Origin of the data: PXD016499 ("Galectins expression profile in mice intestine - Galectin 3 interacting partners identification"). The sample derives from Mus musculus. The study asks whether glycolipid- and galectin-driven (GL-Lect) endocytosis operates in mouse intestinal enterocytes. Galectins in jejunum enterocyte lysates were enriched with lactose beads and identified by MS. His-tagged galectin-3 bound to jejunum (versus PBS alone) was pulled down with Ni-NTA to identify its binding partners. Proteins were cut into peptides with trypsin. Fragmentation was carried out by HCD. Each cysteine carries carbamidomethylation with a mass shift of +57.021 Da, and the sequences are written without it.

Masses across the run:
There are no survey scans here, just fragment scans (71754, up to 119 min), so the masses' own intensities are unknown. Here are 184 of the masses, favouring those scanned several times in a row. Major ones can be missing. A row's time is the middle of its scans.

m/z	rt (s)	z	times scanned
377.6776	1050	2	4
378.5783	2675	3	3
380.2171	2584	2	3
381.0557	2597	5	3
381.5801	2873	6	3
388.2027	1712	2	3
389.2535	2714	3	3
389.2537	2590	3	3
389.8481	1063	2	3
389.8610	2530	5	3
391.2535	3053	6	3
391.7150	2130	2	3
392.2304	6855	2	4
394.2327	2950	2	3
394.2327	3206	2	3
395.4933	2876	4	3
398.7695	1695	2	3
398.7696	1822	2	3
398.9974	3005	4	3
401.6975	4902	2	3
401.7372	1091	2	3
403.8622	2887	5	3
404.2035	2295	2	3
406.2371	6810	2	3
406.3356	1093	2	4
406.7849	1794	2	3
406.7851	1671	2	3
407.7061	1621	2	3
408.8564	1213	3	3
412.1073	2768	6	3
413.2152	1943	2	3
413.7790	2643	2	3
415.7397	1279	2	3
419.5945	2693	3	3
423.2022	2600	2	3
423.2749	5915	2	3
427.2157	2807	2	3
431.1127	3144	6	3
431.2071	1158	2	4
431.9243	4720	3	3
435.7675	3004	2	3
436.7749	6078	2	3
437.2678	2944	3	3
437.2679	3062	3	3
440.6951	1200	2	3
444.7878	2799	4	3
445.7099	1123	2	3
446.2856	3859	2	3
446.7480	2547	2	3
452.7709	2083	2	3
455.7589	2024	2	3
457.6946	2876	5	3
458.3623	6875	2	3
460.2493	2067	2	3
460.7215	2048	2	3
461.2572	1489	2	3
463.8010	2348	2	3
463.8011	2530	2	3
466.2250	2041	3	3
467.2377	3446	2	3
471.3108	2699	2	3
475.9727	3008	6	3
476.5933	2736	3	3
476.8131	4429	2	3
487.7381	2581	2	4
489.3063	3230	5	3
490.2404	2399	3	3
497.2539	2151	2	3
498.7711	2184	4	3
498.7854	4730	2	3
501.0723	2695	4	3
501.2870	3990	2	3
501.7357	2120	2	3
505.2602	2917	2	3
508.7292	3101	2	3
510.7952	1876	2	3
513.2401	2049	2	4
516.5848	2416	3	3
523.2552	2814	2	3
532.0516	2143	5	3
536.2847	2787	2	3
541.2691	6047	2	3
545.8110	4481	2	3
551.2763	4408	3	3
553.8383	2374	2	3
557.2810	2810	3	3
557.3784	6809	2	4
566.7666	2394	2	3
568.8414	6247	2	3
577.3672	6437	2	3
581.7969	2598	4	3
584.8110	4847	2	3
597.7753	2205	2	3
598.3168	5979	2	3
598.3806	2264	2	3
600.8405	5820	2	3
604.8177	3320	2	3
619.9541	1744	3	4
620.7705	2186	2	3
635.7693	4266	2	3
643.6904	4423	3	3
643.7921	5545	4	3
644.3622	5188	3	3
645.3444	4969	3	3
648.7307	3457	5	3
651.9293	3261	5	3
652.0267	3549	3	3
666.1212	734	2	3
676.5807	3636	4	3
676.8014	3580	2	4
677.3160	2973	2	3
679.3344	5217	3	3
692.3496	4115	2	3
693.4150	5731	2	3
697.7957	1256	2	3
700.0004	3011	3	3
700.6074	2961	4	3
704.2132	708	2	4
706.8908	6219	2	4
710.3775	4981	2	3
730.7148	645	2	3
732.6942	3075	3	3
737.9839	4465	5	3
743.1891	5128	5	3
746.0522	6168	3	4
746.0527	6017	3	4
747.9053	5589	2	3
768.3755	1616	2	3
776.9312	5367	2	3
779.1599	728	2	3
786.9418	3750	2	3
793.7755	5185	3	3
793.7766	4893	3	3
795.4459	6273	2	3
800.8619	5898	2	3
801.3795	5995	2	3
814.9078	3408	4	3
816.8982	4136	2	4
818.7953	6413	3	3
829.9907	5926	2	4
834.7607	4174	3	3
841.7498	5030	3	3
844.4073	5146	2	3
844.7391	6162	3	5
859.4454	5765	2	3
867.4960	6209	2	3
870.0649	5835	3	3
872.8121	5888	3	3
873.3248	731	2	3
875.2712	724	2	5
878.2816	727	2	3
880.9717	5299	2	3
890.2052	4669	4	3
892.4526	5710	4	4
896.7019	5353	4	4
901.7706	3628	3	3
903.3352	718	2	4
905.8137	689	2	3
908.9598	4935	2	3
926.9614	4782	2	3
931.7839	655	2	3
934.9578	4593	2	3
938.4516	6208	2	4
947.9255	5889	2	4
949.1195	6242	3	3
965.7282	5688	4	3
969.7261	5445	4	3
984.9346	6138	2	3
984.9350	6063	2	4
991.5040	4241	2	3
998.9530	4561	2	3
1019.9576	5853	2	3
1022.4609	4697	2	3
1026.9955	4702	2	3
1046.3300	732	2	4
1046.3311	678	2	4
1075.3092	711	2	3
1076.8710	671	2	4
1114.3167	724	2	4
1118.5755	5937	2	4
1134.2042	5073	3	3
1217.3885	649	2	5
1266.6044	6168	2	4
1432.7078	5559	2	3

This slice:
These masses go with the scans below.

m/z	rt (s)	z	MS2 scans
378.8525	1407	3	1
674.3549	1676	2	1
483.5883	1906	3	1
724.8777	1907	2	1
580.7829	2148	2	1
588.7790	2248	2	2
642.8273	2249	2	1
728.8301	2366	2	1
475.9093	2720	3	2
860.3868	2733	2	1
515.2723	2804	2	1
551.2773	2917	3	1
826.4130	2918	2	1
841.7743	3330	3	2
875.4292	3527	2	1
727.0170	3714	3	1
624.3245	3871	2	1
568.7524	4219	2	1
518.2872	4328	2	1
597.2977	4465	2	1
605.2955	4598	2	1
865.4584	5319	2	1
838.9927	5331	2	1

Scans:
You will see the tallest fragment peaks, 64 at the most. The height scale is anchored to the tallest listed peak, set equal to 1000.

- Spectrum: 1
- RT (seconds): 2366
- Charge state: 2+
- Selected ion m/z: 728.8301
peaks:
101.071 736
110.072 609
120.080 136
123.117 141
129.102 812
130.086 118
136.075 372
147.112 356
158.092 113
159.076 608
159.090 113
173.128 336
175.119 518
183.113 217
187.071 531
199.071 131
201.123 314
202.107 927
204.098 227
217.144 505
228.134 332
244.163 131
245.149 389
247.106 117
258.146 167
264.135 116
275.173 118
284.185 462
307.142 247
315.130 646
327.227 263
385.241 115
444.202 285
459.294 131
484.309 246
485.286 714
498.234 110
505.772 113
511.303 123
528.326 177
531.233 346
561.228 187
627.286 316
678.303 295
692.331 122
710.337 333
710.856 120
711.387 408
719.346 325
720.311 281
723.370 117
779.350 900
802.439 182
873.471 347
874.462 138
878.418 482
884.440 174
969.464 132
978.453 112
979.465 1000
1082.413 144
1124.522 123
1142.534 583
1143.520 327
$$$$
Matches:
1. DAQYTVTFSHCK, high, 99%
Annotation: imm Q at 101.071 | imm H at 110.072 | imm F at 120.080 | y1-H2O at 129.102 | y1-NH3 at 130.086 | imm Y at 136.075 | y1 at 147.112 | a2 at 159.076 | int TV-CO at 173.128 | int TV-H2O at 183.113 | b2 at 187.071 | int TV at 201.123 | y2 at 307.142 | b3 at 315.130 | y3 at 444.202 | y4 at 531.233 | b5-H2O at 561.228 | y10-NH3(2+) at 627.286 | b6 at 678.303 | prec-NH3(2+) at 720.311 | b7 at 779.350 | y7 at 878.418 | y8 at 979.465 | y9-H2O at 1124.522 | y9 at 1142.534

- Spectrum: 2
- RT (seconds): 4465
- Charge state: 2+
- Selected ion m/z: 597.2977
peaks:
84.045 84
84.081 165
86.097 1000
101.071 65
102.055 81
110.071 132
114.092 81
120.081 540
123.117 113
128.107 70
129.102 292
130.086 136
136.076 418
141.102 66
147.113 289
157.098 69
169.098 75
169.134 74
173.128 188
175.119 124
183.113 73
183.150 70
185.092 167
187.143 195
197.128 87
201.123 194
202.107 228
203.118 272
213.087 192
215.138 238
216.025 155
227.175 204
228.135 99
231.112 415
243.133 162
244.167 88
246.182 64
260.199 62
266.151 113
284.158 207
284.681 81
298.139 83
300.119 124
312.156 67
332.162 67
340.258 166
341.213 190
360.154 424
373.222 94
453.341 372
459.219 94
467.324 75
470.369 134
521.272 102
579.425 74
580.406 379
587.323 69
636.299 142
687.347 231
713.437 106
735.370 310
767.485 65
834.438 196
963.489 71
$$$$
Matches:
1. MVEVCVESIK, high, 98%
Annotation: imm E-H2O at 84.045 | imm K-NH3 at 84.081 | imm L/I at 86.097 | imm E at 102.055 | y1-H2O at 129.102 | y1-NH3 at 130.086 | y1 at 147.113 | a2 at 203.118 | b2 at 231.112 | y2 at 260.199 | a3 at 332.162 | b3 at 360.154 | b4 at 459.219 | y6 at 735.370 | y7 at 834.438 | y8 at 963.489

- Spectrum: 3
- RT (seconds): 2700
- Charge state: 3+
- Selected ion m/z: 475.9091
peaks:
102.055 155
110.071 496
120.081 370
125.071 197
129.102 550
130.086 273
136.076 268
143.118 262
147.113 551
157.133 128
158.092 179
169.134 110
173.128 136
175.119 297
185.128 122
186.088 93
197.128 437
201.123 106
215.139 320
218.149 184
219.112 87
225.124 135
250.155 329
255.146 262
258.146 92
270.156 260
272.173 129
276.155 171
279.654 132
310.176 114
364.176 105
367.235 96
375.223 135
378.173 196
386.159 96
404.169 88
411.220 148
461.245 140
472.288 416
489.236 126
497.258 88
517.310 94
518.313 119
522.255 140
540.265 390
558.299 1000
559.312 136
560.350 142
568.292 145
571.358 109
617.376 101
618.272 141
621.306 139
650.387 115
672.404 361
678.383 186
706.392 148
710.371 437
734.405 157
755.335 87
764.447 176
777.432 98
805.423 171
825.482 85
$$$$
Matches:
1. [Delta:H(2)C(2)]-LGYEEHIPGQTR, fairly high, 85%
Annotation: imm E at 102.055 | imm H at 110.071 | imm Y at 136.076 | y1-NH3 at 158.092 | a2 at 169.134 | y1 at 175.119 | b2 at 197.128 | y5(2+) at 279.654 | b6(2+) at 378.173 | y4 at 461.245 | b4 at 489.236 | y5 at 558.299 | b5 at 618.272 | b6 at 755.335

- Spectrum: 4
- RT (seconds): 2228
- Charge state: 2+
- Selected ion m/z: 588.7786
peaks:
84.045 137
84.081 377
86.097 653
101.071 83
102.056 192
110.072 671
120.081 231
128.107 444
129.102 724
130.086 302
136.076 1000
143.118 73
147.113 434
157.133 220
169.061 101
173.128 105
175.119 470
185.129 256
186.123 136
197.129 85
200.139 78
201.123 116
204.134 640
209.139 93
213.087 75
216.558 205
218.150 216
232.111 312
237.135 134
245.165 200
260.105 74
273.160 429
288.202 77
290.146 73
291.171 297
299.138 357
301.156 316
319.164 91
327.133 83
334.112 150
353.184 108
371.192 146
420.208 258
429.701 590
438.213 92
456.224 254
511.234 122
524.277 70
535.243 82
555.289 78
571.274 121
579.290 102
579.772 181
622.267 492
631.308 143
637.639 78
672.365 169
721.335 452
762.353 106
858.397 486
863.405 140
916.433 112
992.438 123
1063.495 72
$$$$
Matches:
1. [Acetyl]-LYHVSDSEGK, medium, 80%
Annotation: imm E-H2O at 84.045 | imm K-NH3 at 84.081 | imm L/I at 86.097 | imm E at 102.056 | imm H at 110.072 | a1 at 128.107 | y1-H2O at 129.102 | y1-NH3 at 130.086 | imm Y at 136.076 | y1 at 147.113 | y2-H2O at 186.123 | y2 at 204.134 | int HV-CO at 209.139 | int HV at 237.135 | a2 at 291.171 | b2-H2O at 301.156 | b2 at 319.164 | y4 at 420.208 | y8(2+) at 429.701 | b3-H2O at 438.213 | b3 at 456.224 | y9(2+) at 511.234 | b4 at 555.289 | prec-H2O(2+) at 579.772 | y6 at 622.267 | y7 at 721.335 | y8 at 858.397

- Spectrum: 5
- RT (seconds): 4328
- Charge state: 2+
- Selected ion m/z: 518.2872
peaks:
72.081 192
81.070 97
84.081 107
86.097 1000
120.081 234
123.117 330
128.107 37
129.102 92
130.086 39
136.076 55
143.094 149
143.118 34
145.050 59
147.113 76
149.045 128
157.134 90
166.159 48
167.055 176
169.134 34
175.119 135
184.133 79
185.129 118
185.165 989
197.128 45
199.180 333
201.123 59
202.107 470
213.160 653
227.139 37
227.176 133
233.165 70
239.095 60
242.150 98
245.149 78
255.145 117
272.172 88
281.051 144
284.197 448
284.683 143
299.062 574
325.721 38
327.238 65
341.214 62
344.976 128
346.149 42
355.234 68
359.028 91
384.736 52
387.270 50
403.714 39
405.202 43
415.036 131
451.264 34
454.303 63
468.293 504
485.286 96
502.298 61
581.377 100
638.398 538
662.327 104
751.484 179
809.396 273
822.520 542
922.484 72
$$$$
Matches:
1. ILFCDVLR, high, 99%
Annotation: imm V at 72.081 | imm L/I at 86.097 | imm F at 120.081 | y1 at 175.119 | a2 at 199.180 | b2 at 227.176 | y3 at 387.270 | y6(2+) at 405.202 | y4 at 502.298 | y5 at 662.327 | y6 at 809.396 | y7 at 922.484
Probable second peptide in the scan: VIALGLPVPR [z=2] - b2 at 213.160 | y2 at 272.172 | b3 at 284.197 | b5 at 454.303 | y4 at 468.293 | y5 at 581.377 | y6 at 638.398 | y7 at 751.484 | y8 at 822.520

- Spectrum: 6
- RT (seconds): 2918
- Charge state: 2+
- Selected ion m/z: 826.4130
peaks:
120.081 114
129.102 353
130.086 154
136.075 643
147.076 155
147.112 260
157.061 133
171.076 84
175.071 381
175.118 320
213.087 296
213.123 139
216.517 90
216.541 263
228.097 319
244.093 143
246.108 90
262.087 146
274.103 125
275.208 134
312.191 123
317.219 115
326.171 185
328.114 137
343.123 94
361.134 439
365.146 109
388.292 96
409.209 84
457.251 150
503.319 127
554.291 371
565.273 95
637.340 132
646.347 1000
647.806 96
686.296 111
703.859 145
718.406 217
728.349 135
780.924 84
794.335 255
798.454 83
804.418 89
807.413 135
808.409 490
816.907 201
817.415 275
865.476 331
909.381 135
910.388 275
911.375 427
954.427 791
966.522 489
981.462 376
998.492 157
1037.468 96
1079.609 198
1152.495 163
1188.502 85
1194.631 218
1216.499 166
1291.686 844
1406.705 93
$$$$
Matches:
1. SSADPDLTFSQDLKK, high, 99%
Annotation: imm F at 120.081 | y1-H2O at 129.102 | y1-NH3 at 130.086 | a2 at 147.076 | y1 at 147.112 | b2-H2O at 157.061 | b2 at 175.071 | int DP at 213.087 | b3-H2O at 228.097 | int QD at 244.093 | b3 at 246.108 | int SAD at 274.103 | y2 at 275.208 | int PDL at 326.171 | int DPD at 328.114 | b4-H2O at 343.123 | b4 at 361.134 | y3 at 388.292 | y4 at 503.319 | y11-H2O(2+) at 637.340 | y11(2+) at 646.347 | b7 at 686.296 | y12(2+) at 703.859 | y6 at 718.406 | prec-H2O(2+) at 817.415 | y7 at 865.476 | y8 at 966.522 | y9 at 1079.609 | y10 at 1194.631 | y11 at 1291.686 | y12 at 1406.705

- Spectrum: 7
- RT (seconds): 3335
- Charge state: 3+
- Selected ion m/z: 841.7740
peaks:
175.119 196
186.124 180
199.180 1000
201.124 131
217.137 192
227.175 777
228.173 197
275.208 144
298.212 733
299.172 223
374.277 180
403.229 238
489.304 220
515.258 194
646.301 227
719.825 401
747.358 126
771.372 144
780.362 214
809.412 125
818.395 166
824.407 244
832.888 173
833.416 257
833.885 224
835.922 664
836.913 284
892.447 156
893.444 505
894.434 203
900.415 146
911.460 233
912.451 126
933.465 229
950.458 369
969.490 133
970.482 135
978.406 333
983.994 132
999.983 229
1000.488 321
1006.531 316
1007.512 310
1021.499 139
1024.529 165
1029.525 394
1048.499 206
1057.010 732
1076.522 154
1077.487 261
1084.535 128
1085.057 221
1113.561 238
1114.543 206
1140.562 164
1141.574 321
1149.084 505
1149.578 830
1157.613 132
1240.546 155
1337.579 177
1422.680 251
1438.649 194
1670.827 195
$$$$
Matches:
1. IIAINVNDPEAEKFHDIDDVKK, high, 99%
Annotation: a2 at 199.180 | b2 at 227.175 | y2 at 275.208 | b3 at 298.212 | int AIN at 299.172 | y3 at 374.277 | y4 at 489.304 | y14(2+) at 835.922 | y15(2+) at 893.444 | y16(2+) at 950.458 | y8 at 969.490 | y17(2+) at 999.983 | y17(2+) iso1 at 1000.488 | y18-NH3(2+) at 1048.499 | y18(2+) at 1057.010 | y19(2+) at 1113.561 | y20-NH3(2+) at 1140.562 | y20(2+) at 1149.084 | y20(2+) iso1 at 1149.578 | y14 at 1670.827

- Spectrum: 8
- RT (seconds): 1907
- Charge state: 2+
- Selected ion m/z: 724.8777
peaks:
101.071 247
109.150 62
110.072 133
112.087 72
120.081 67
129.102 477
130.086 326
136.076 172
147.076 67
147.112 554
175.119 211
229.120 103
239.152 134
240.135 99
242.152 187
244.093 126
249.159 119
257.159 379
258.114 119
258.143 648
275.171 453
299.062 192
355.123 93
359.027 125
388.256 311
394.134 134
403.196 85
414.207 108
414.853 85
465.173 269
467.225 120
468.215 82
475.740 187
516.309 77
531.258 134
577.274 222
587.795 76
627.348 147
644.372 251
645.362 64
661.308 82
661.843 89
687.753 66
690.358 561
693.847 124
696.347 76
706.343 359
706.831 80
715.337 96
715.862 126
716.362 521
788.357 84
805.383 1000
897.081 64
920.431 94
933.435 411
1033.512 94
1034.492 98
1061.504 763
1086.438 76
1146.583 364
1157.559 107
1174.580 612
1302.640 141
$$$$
Matches:
1. RQEYLDQQLQK, high, 99%
Annotation: imm Q at 101.071 | imm R-NH3 at 112.087 | y1-H2O at 129.102 | y1-NH3 at 130.086 | imm Y at 136.076 | y1 at 147.112 | int LD at 229.120 | int QL at 242.152 | int DQ at 244.093 | y2-H2O at 257.159 | y2-NH3 at 258.143 | y2 at 275.171 | y3 at 388.256 | b6(2+) at 403.196 | b3 at 414.207 | b7(2+) at 467.225 | y4 at 516.309 | b8(2+) at 531.258 | b4 at 577.274 | b9(2+) at 587.795 | y5-NH3 at 627.348 | y5 at 644.372 | b5 at 690.358 | prec-H2O(2+) at 715.862 | prec-NH3(2+) at 716.362 | b6-NH3 at 788.357 | b6 at 805.383 | b7 at 933.435 | b8 at 1061.504 | y9-H2O at 1146.583 | b9-NH3 at 1157.559 | b9 at 1174.580 | b10 at 1302.640

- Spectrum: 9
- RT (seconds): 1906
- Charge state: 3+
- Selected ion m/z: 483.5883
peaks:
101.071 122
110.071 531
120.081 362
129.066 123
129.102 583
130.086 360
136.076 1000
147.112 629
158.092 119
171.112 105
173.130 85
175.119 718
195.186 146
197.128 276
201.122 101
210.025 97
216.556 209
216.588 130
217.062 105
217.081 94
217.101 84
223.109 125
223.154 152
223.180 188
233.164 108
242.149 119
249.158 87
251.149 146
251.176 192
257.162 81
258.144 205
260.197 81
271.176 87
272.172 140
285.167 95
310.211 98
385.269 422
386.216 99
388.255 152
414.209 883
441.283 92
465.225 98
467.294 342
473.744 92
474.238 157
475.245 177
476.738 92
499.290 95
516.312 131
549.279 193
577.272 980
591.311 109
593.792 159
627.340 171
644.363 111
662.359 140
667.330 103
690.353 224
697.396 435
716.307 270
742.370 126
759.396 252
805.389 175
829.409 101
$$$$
The same neutral mass as scan 8, at another charge and at about the same time. Recurring here: that scan's b3, b4, b5, b6, y1, y3, y4 and y5.
Matches:
1. RQEYLDQQLQK, high, 99%
Annotation: imm Q at 101.071 | y1-H2O at 129.102 | y1-NH3 at 130.086 | imm Y at 136.076 | y1 at 147.112 | y2-H2O at 257.162 | y2-NH3 at 258.144 | b2 at 285.167 | a3 at 386.216 | y3 at 388.255 | b3 at 414.209 | y4-NH3 at 499.290 | y4 at 516.312 | a4 at 549.279 | b4 at 577.272 | y5-NH3 at 627.340 | y5 at 644.363 | a5 at 662.359 | b5 at 690.353 | y6-NH3 at 742.370 | y6 at 759.396 | b6 at 805.389

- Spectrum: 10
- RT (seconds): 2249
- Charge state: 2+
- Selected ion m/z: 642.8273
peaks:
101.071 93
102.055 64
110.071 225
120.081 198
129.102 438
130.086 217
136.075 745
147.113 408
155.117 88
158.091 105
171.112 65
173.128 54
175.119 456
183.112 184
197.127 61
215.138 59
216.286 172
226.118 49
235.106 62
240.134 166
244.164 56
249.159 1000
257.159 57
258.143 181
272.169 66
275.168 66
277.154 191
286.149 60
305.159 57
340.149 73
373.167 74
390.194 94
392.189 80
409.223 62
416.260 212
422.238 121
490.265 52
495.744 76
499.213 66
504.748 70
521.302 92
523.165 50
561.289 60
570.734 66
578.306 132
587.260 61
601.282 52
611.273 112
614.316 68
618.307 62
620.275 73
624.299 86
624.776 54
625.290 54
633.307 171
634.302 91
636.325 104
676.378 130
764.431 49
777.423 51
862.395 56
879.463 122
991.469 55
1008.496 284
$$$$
Matches:
1. YIEDKDVFQK, high, 99%
Annotation: imm Q at 101.071 | imm E at 102.055 | imm F at 120.081 | y1-H2O at 129.102 | y1-NH3 at 130.086 | imm Y at 136.075 | y1 at 147.113 | a2 at 249.159 | y2-H2O at 257.159 | y2-NH3 at 258.143 | y2 at 275.168 | b2 at 277.154 | int EDK at 373.167 | y3 at 422.238 | int KDVF at 490.265 | y8-H2O(2+) at 495.744 | y8(2+) at 504.748 | y4 at 521.302 | y9(2+) at 561.289 | prec-NH3(2+) at 634.302 | y5 at 636.325 | y6 at 764.431 | y7 at 879.463 | y8-NH3 at 991.469 | y8 at 1008.496

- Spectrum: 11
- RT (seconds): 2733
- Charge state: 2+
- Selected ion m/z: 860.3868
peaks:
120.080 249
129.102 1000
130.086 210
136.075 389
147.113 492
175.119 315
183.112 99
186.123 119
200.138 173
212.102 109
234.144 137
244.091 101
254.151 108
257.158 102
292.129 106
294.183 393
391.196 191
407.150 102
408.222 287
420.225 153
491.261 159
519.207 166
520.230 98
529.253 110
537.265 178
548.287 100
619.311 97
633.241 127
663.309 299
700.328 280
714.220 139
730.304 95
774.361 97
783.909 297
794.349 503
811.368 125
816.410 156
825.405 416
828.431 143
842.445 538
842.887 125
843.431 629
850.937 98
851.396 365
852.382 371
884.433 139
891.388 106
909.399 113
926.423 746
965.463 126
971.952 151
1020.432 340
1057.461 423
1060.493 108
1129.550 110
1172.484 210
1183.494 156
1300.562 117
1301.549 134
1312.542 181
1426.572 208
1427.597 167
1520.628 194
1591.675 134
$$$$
Matches:
1. KAGYQDMPEYENFK, high, 99%
Annotation: imm F at 120.080 | y1-H2O at 129.102 | y1-NH3 at 130.086 | imm Y at 136.075 | y1 at 147.113 | b2-NH3 at 183.112 | b2 at 200.138 | int QD at 244.091 | b3 at 257.158 | int YQ at 292.129 | y2 at 294.183 | y3-NH3 at 391.196 | y3 at 408.222 | b4 at 420.225 | int PEYE at 519.207 | y4-NH3 at 520.230 | y4 at 537.265 | b5 at 548.287 | b6 at 663.309 | y5 at 700.328 | b7 at 794.349 | y6-H2O at 811.368 | prec-H2O(2+) at 851.396 | b8 at 891.388 | y7-NH3 at 909.399 | y7 at 926.423 | b9 at 1020.432 | y8 at 1057.461 | y9 at 1172.484 | b10 at 1183.494 | y10 at 1300.562 | b11 at 1312.542 | b12 at 1426.572 | y12 at 1520.628 | y13 at 1591.675

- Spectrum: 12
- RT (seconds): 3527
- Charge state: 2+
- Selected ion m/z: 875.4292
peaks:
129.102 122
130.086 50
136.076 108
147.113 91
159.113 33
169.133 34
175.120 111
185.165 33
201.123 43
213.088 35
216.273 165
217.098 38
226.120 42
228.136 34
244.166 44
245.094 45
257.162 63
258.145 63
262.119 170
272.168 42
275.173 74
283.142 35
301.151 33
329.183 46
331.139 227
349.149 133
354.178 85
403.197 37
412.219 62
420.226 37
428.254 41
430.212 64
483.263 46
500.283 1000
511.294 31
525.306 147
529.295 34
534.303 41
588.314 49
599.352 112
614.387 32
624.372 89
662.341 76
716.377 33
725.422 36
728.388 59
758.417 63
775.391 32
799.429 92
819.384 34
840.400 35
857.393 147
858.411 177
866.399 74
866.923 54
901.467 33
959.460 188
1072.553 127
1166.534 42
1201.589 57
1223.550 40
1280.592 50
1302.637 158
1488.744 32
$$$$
Matches:
1. FNSVTELCAEVPQQK, high, 99%
Annotation: y1-H2O at 129.102 | y1-NH3 at 130.086 | y1 at 147.113 | int VT at 201.123 | int PQ at 226.120 | b2-NH3 at 245.094 | y2-H2O at 257.162 | y2-NH3 at 258.145 | b2 at 262.119 | y2 at 275.173 | int NSV-H2O at 283.142 | int NSV at 301.151 | b3-H2O at 331.139 | b3 at 349.149 | int PQQ at 354.178 | b4-H2O at 430.212 | y4-NH3 at 483.263 | y4 at 500.283 | y5 at 599.352 | y6 at 728.388 | y7 at 799.429 | prec-NH3(2+) at 866.923 | y8 at 959.460 | y9 at 1072.553 | y10 at 1201.589 | y11 at 1302.637 | y13 at 1488.744

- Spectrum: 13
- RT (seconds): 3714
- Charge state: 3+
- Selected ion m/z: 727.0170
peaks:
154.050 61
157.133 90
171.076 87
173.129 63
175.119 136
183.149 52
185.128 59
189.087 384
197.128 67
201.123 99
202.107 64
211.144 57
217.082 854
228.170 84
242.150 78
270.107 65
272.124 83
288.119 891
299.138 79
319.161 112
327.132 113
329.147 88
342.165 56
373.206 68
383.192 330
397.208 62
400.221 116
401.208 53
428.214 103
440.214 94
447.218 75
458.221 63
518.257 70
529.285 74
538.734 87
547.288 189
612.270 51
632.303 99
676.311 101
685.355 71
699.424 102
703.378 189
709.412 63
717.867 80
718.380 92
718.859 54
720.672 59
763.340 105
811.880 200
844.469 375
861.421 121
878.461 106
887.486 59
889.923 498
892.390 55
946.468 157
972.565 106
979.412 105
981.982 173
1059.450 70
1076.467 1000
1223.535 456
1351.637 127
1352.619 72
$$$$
Matches:
1. SEALGVGDVKFPSEMNAQGDK, high, 99%
Annotation: int AL-CO at 157.133 | int AL at 185.128 | a2 at 189.087 | b2 at 217.082 | int VK at 228.170 | int ALG at 242.150 | b3-H2O at 270.107 | int VGD at 272.124 | b3 at 288.119 | y3 at 319.161 | int GVGD at 329.147 | a4 at 373.206 | b4-H2O at 383.192 | int GDVK at 400.221 | b4 at 401.208 | b5-H2O at 440.214 | y4 at 447.218 | b5 at 458.221 | y5 at 518.257 | y10(2+) at 538.734 | y11(2+) at 612.270 | y6 at 632.303 | y12(2+) at 676.311 | y7 at 763.340 | y15(2+) at 811.880 | y16(2+) at 861.421 | y17(2+) at 889.923 | y8 at 892.390 | y18(2+) at 946.468 | y9 at 979.412 | y19(2+) at 981.982 | y10-NH3 at 1059.450 | y10 at 1076.467 | y11 at 1223.535 | y12 at 1351.637

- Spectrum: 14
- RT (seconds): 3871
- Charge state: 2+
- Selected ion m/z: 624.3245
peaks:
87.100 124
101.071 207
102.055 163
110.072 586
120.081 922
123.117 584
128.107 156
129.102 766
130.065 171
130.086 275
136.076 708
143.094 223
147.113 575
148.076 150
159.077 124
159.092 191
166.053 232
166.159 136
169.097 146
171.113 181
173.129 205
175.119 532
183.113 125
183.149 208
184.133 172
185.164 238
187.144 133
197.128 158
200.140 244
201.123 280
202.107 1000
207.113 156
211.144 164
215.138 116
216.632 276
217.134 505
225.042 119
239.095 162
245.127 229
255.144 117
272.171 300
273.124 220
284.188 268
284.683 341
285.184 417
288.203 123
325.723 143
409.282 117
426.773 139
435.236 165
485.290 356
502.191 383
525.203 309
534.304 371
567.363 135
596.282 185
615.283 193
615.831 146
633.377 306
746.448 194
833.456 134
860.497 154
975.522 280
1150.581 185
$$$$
Matches: no confident match

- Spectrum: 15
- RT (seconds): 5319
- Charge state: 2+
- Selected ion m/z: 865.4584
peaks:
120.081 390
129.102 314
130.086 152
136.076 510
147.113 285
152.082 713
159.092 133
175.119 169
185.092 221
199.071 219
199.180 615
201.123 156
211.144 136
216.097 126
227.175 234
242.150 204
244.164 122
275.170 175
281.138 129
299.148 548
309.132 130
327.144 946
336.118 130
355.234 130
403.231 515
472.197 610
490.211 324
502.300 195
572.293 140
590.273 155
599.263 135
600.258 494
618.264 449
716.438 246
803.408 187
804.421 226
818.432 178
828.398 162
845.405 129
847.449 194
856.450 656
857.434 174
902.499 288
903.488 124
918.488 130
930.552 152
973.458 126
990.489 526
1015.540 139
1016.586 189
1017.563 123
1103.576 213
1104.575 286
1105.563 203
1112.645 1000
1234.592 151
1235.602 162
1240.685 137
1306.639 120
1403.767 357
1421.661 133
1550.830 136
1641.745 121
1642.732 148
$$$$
Matches:
1. [Acetyl]-HFYQPIWTLVGAGAK, fairly high, 90%
Annotation: imm F at 120.081 | y1-H2O at 129.102 | y1-NH3 at 130.086 | imm Y at 136.076 | y1 at 147.113 | a1 at 152.082 | imm W at 159.092 | y2-NH3 at 201.123 | int PI at 211.144 | y3 at 275.170 | a2 at 299.148 | b2-H2O at 309.132 | b2 at 327.144 | y5 at 403.231 | b3-H2O at 472.197 | b3 at 490.211 | y6 at 502.300 | a4 at 590.273 | b4-H2O at 600.258 | b4 at 618.264 | y8 at 716.438 | b6 at 828.398 | prec-H2O(2+) at 856.450 | y9 at 902.499 | y11 at 1112.645 | y12 at 1240.685 | y13 at 1403.767 | y14 at 1550.830

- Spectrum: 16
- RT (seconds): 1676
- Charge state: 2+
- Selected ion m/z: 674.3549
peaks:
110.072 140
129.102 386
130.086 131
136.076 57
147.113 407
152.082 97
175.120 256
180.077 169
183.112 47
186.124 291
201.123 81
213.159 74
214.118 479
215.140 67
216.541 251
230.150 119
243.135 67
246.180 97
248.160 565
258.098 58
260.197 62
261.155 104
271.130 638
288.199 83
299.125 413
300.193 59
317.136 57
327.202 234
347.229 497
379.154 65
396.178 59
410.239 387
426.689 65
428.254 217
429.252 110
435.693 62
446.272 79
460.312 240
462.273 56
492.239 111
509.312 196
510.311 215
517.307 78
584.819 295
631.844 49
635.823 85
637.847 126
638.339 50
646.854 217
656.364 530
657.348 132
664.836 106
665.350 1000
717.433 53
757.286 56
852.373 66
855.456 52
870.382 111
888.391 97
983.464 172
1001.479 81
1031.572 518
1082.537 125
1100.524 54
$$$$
Matches:
1. [Acetyl]-HHGQEGSILVTK, fairly high, 85%
Annotation: imm H at 110.072 | y1-H2O at 129.102 | y1-NH3 at 130.086 | y1 at 147.113 | a1 at 152.082 | b1 at 180.077 | int SI-H2O at 183.112 | int SI at 201.123 | int LV at 213.159 | y2-H2O at 230.150 | y2 at 248.160 | b2-H2O at 299.125 | b2 at 317.136 | y3 at 347.229 | b7-H2O(2+) at 379.154 | b8-H2O(2+) at 435.693 | y4 at 460.312 | b9-H2O(2+) at 492.239 | y11(2+) at 584.819 | prec-H2O(2+) at 665.350 | b8-H2O at 870.382 | b8 at 888.391 | b9-H2O at 983.464 | b9 at 1001.479 | y10 at 1031.572 | b10-H2O at 1082.537

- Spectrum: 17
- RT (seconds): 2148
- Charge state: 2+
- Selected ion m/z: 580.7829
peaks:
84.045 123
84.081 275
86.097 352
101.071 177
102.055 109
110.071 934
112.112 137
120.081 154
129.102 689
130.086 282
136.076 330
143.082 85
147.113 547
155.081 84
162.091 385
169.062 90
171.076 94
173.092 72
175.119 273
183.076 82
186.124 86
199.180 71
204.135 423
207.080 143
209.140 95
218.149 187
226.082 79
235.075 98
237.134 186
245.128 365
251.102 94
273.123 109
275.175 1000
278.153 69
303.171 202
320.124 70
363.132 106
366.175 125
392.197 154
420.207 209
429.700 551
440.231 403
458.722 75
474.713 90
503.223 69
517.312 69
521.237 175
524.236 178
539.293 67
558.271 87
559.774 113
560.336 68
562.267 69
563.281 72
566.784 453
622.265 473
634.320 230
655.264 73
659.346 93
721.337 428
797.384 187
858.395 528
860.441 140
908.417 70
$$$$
Matches:
1. [Delta:H(2)C(2)]-LYHVSDSEGK, medium, 80%
Annotation: imm E-H2O at 84.045 | imm K-NH3 at 84.081 | imm L/I at 86.097 | imm E at 102.055 | imm H at 110.071 | a1 at 112.112 | y1-H2O at 129.102 | y1-NH3 at 130.086 | imm Y at 136.076 | y1 at 147.113 | y2-H2O at 186.124 | y2 at 204.135 | int HV-CO at 209.140 | int HV at 237.134 | a2 at 275.175 | b2 at 303.171 | y4 at 420.207 | y8(2+) at 429.700 | b3 at 440.231 | b4 at 539.293 | y6 at 622.265 | y7 at 721.337 | y8 at 858.395

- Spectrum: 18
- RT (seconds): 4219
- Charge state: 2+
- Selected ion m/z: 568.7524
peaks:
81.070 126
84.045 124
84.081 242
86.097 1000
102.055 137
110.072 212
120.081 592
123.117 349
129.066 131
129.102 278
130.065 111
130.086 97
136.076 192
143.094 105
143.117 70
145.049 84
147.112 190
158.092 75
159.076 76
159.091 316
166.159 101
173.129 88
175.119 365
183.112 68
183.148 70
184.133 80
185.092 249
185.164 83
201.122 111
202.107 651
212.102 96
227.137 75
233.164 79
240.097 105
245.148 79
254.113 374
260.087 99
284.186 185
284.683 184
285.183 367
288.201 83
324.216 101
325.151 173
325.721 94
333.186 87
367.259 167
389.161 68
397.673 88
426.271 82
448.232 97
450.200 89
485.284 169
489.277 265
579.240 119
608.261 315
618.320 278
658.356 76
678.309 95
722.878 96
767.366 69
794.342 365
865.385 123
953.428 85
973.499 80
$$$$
Matches:
1. [Acetyl]-AASAWCCLR, high, 99%
Annotation: imm L/I at 86.097 | y1-NH3 at 158.092 | imm W at 159.091 | y1 at 175.119 | b2 at 185.092 | b3-H2O at 254.113 | y2 at 288.201 | b4-H2O at 325.151 | y5-NH3(2+) at 389.161 | y5(2+) at 397.673 | y3 at 448.232 | y4 at 608.261 | y5 at 794.342 | y6 at 865.385

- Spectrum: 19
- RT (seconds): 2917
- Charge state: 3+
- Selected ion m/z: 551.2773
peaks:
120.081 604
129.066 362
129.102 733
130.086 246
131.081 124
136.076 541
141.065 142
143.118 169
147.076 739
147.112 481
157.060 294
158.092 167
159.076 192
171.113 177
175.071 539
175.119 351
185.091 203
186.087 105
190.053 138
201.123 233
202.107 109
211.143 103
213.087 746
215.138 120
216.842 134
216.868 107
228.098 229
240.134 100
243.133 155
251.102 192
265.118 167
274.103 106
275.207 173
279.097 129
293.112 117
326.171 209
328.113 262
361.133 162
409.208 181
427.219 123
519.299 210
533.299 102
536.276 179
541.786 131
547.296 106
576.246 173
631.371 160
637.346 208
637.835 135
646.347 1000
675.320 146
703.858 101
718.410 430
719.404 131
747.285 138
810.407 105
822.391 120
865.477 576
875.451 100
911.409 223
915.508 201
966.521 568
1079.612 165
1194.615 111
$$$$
The same neutral mass as scan 6, at another charge and at about the same time. Recurring here: that scan's y1, y2, y6, y7, y8, y9, y11(2+) and y12(2+).
Matches:
1. SSADPDLTFSQDLKK, high, 99%
Annotation: imm F at 120.081 | y1-H2O at 129.102 | y1-NH3 at 130.086 | int SA-CO at 131.081 | int SA-H2O at 141.065 | a2 at 147.076 | y1 at 147.112 | b2-H2O at 157.060 | int SA at 159.076 | b2 at 175.071 | int DP-CO at 185.091 | int DP at 213.087 | int LT at 215.138 | b3-H2O at 228.098 | int SAD at 274.103 | y2 at 275.207 | int PDL at 326.171 | int DPD at 328.113 | b4 at 361.133 | int PDLT at 427.219 | y5 at 631.371 | y11-H2O(2+) at 637.346 | y11-NH3(2+) at 637.835 | y11(2+) at 646.347 | y12(2+) at 703.858 | y6 at 718.410 | y7 at 865.477 | y8 at 966.521 | y9 at 1079.612

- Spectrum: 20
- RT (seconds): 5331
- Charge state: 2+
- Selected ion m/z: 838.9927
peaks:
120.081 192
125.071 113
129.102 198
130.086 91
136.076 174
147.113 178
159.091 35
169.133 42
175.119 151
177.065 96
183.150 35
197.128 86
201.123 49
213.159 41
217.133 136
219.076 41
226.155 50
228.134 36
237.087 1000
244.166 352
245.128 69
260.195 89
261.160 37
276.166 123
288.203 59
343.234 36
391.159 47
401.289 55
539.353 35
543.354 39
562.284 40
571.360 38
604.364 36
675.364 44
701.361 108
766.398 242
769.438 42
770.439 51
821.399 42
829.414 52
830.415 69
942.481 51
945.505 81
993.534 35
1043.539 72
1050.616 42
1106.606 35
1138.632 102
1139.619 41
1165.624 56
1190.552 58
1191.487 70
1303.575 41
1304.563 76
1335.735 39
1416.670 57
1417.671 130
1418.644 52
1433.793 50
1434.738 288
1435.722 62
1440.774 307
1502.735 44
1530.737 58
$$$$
Matches: unidentified

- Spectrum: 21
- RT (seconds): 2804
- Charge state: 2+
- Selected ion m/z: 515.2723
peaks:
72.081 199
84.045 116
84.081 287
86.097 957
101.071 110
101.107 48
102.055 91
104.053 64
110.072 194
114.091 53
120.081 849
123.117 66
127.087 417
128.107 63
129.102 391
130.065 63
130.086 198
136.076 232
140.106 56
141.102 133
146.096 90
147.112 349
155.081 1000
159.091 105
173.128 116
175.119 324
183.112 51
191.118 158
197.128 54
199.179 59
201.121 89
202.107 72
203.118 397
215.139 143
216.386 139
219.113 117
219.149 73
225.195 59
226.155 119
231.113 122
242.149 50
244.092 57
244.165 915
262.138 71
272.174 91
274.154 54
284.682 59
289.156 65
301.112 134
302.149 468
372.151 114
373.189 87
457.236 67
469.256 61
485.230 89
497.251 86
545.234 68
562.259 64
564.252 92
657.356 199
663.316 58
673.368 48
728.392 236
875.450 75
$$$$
Matches:
1. [Delta:H(2)C(2)]-AGFAGDQIPK, fairly high, 90%
Annotation: imm Q-NH3 at 84.045 | imm K-NH3 at 84.081 | imm L/I at 86.097 | imm Q at 101.071 | imm K at 101.107 | imm F at 120.081 | a2 at 127.087 | y1-H2O at 129.102 | y1-NH3 at 130.086 | y1 at 147.112 | b2 at 155.081 | int FA-CO at 191.118 | int FA at 219.113 | y2-H2O at 226.155 | int QI at 242.149 | int DQ at 244.092 | y2 at 244.165 | a3 at 274.154 | int GDQ at 301.112 | b3 at 302.149 | int AGDQ at 372.151 | b4 at 373.189 | b6 at 545.234 | y6 at 657.356 | y7 at 728.392

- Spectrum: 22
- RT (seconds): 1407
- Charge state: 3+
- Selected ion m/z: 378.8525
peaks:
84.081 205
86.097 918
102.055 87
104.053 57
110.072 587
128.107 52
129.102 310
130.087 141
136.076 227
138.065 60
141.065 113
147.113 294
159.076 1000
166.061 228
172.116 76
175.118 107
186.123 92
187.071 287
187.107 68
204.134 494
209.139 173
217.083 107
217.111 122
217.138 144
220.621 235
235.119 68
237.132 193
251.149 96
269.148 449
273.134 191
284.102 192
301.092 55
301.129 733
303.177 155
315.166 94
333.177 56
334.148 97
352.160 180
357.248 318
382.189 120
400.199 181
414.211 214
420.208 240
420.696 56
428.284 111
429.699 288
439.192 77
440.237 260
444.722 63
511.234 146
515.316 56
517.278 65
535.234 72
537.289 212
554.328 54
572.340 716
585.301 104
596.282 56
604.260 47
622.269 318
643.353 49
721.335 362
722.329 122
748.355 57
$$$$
Matches:
1. LYHVSDSEGK, high, 99%
Annotation: imm K-NH3 at 84.081 | imm L/I at 86.097 | imm E at 102.055 | imm H at 110.072 | y1-H2O at 129.102 | y1-NH3 at 130.087 | imm Y at 136.076 | y1 at 147.113 | y2-H2O at 186.123 | y2-NH3 at 187.107 | y2 at 204.134 | y3-H2O at 315.166 | y3 at 333.177 | int YHV at 400.199 | b3 at 414.211 | y4 at 420.208 | y8-H2O(2+) at 420.696 | y8(2+) at 429.699 | int HVSD at 439.192 | y9(2+) at 511.234 | y5 at 535.234 | y6-H2O at 604.260 | y6 at 622.269 | y7 at 721.335

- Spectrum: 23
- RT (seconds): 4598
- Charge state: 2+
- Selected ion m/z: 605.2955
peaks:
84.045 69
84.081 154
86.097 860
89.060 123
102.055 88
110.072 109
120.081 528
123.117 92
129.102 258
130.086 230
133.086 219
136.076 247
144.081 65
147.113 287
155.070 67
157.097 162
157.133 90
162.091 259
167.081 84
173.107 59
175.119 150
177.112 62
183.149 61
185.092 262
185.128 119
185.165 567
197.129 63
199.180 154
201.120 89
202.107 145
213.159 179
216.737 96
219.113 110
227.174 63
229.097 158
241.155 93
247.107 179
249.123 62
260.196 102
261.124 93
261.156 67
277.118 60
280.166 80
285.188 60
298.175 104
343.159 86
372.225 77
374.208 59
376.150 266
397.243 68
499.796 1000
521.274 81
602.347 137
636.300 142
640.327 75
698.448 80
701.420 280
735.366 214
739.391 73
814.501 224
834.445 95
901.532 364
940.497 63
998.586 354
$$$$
Relative to scan 2, this peptide measures about 16.00 Da heavier. The peaks in common include that scan's y1, y2, y6 and y7. Moved by the same mass: that scan's b2 to 247.107, b3 to 376.150.
Matches:
1. M[Oxidation]VEVCVESIK, high, 98%
Annotation: imm E-H2O at 84.045 | imm K-NH3 at 84.081 | imm L/I at 86.097 | imm E at 102.055 | y1-H2O at 129.102 | y1-NH3 at 130.086 | y1 at 147.113 | a2 at 219.113 | b2-H2O at 229.097 | b2 at 247.107 | y2 at 260.196 | b3 at 376.150 | y6 at 735.366 | y7 at 834.445
Probable second peptide in the scan: VLPSIVNEVLK [z=2] - b2 at 213.159 | b4 at 397.243 | y5 at 602.347 | y6 at 701.420 | y7 at 814.501 | y8 at 901.532 | y9 at 998.586

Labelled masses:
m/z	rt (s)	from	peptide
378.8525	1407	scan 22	LYHVSDSEGK
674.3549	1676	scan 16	[Acetyl]-HHGQEGSILVTK
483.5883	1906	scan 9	RQEYLDQQLQK
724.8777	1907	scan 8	RQEYLDQQLQK
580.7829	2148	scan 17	[Delta:H(2)C(2)]-LYHVSDSEGK (uncertain)
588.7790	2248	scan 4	[Acetyl]-LYHVSDSEGK (uncertain)
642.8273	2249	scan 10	YIEDKDVFQK
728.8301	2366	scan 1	DAQYTVTFSHCK
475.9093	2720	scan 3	[Delta:H(2)C(2)]-LGYEEHIPGQTR
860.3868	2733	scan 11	KAGYQDMPEYENFK
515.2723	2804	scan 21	[Delta:H(2)C(2)]-AGFAGDQIPK
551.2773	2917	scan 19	SSADPDLTFSQDLKK
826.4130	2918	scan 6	SSADPDLTFSQDLKK
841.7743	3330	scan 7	IIAINVNDPEAEKFHDIDDVKK
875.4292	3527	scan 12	FNSVTELCAEVPQQK
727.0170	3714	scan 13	SEALGVGDVKFPSEMNAQGDK
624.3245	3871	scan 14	unlabelled
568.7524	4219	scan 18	[Acetyl]-AASAWCCLR
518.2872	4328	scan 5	ILFCDVLR
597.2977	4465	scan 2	MVEVCVESIK
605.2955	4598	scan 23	M[Oxidation]VEVCVESIK
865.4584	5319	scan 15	[Acetyl]-HFYQPIWTLVGAGAK
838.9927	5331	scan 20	unlabelled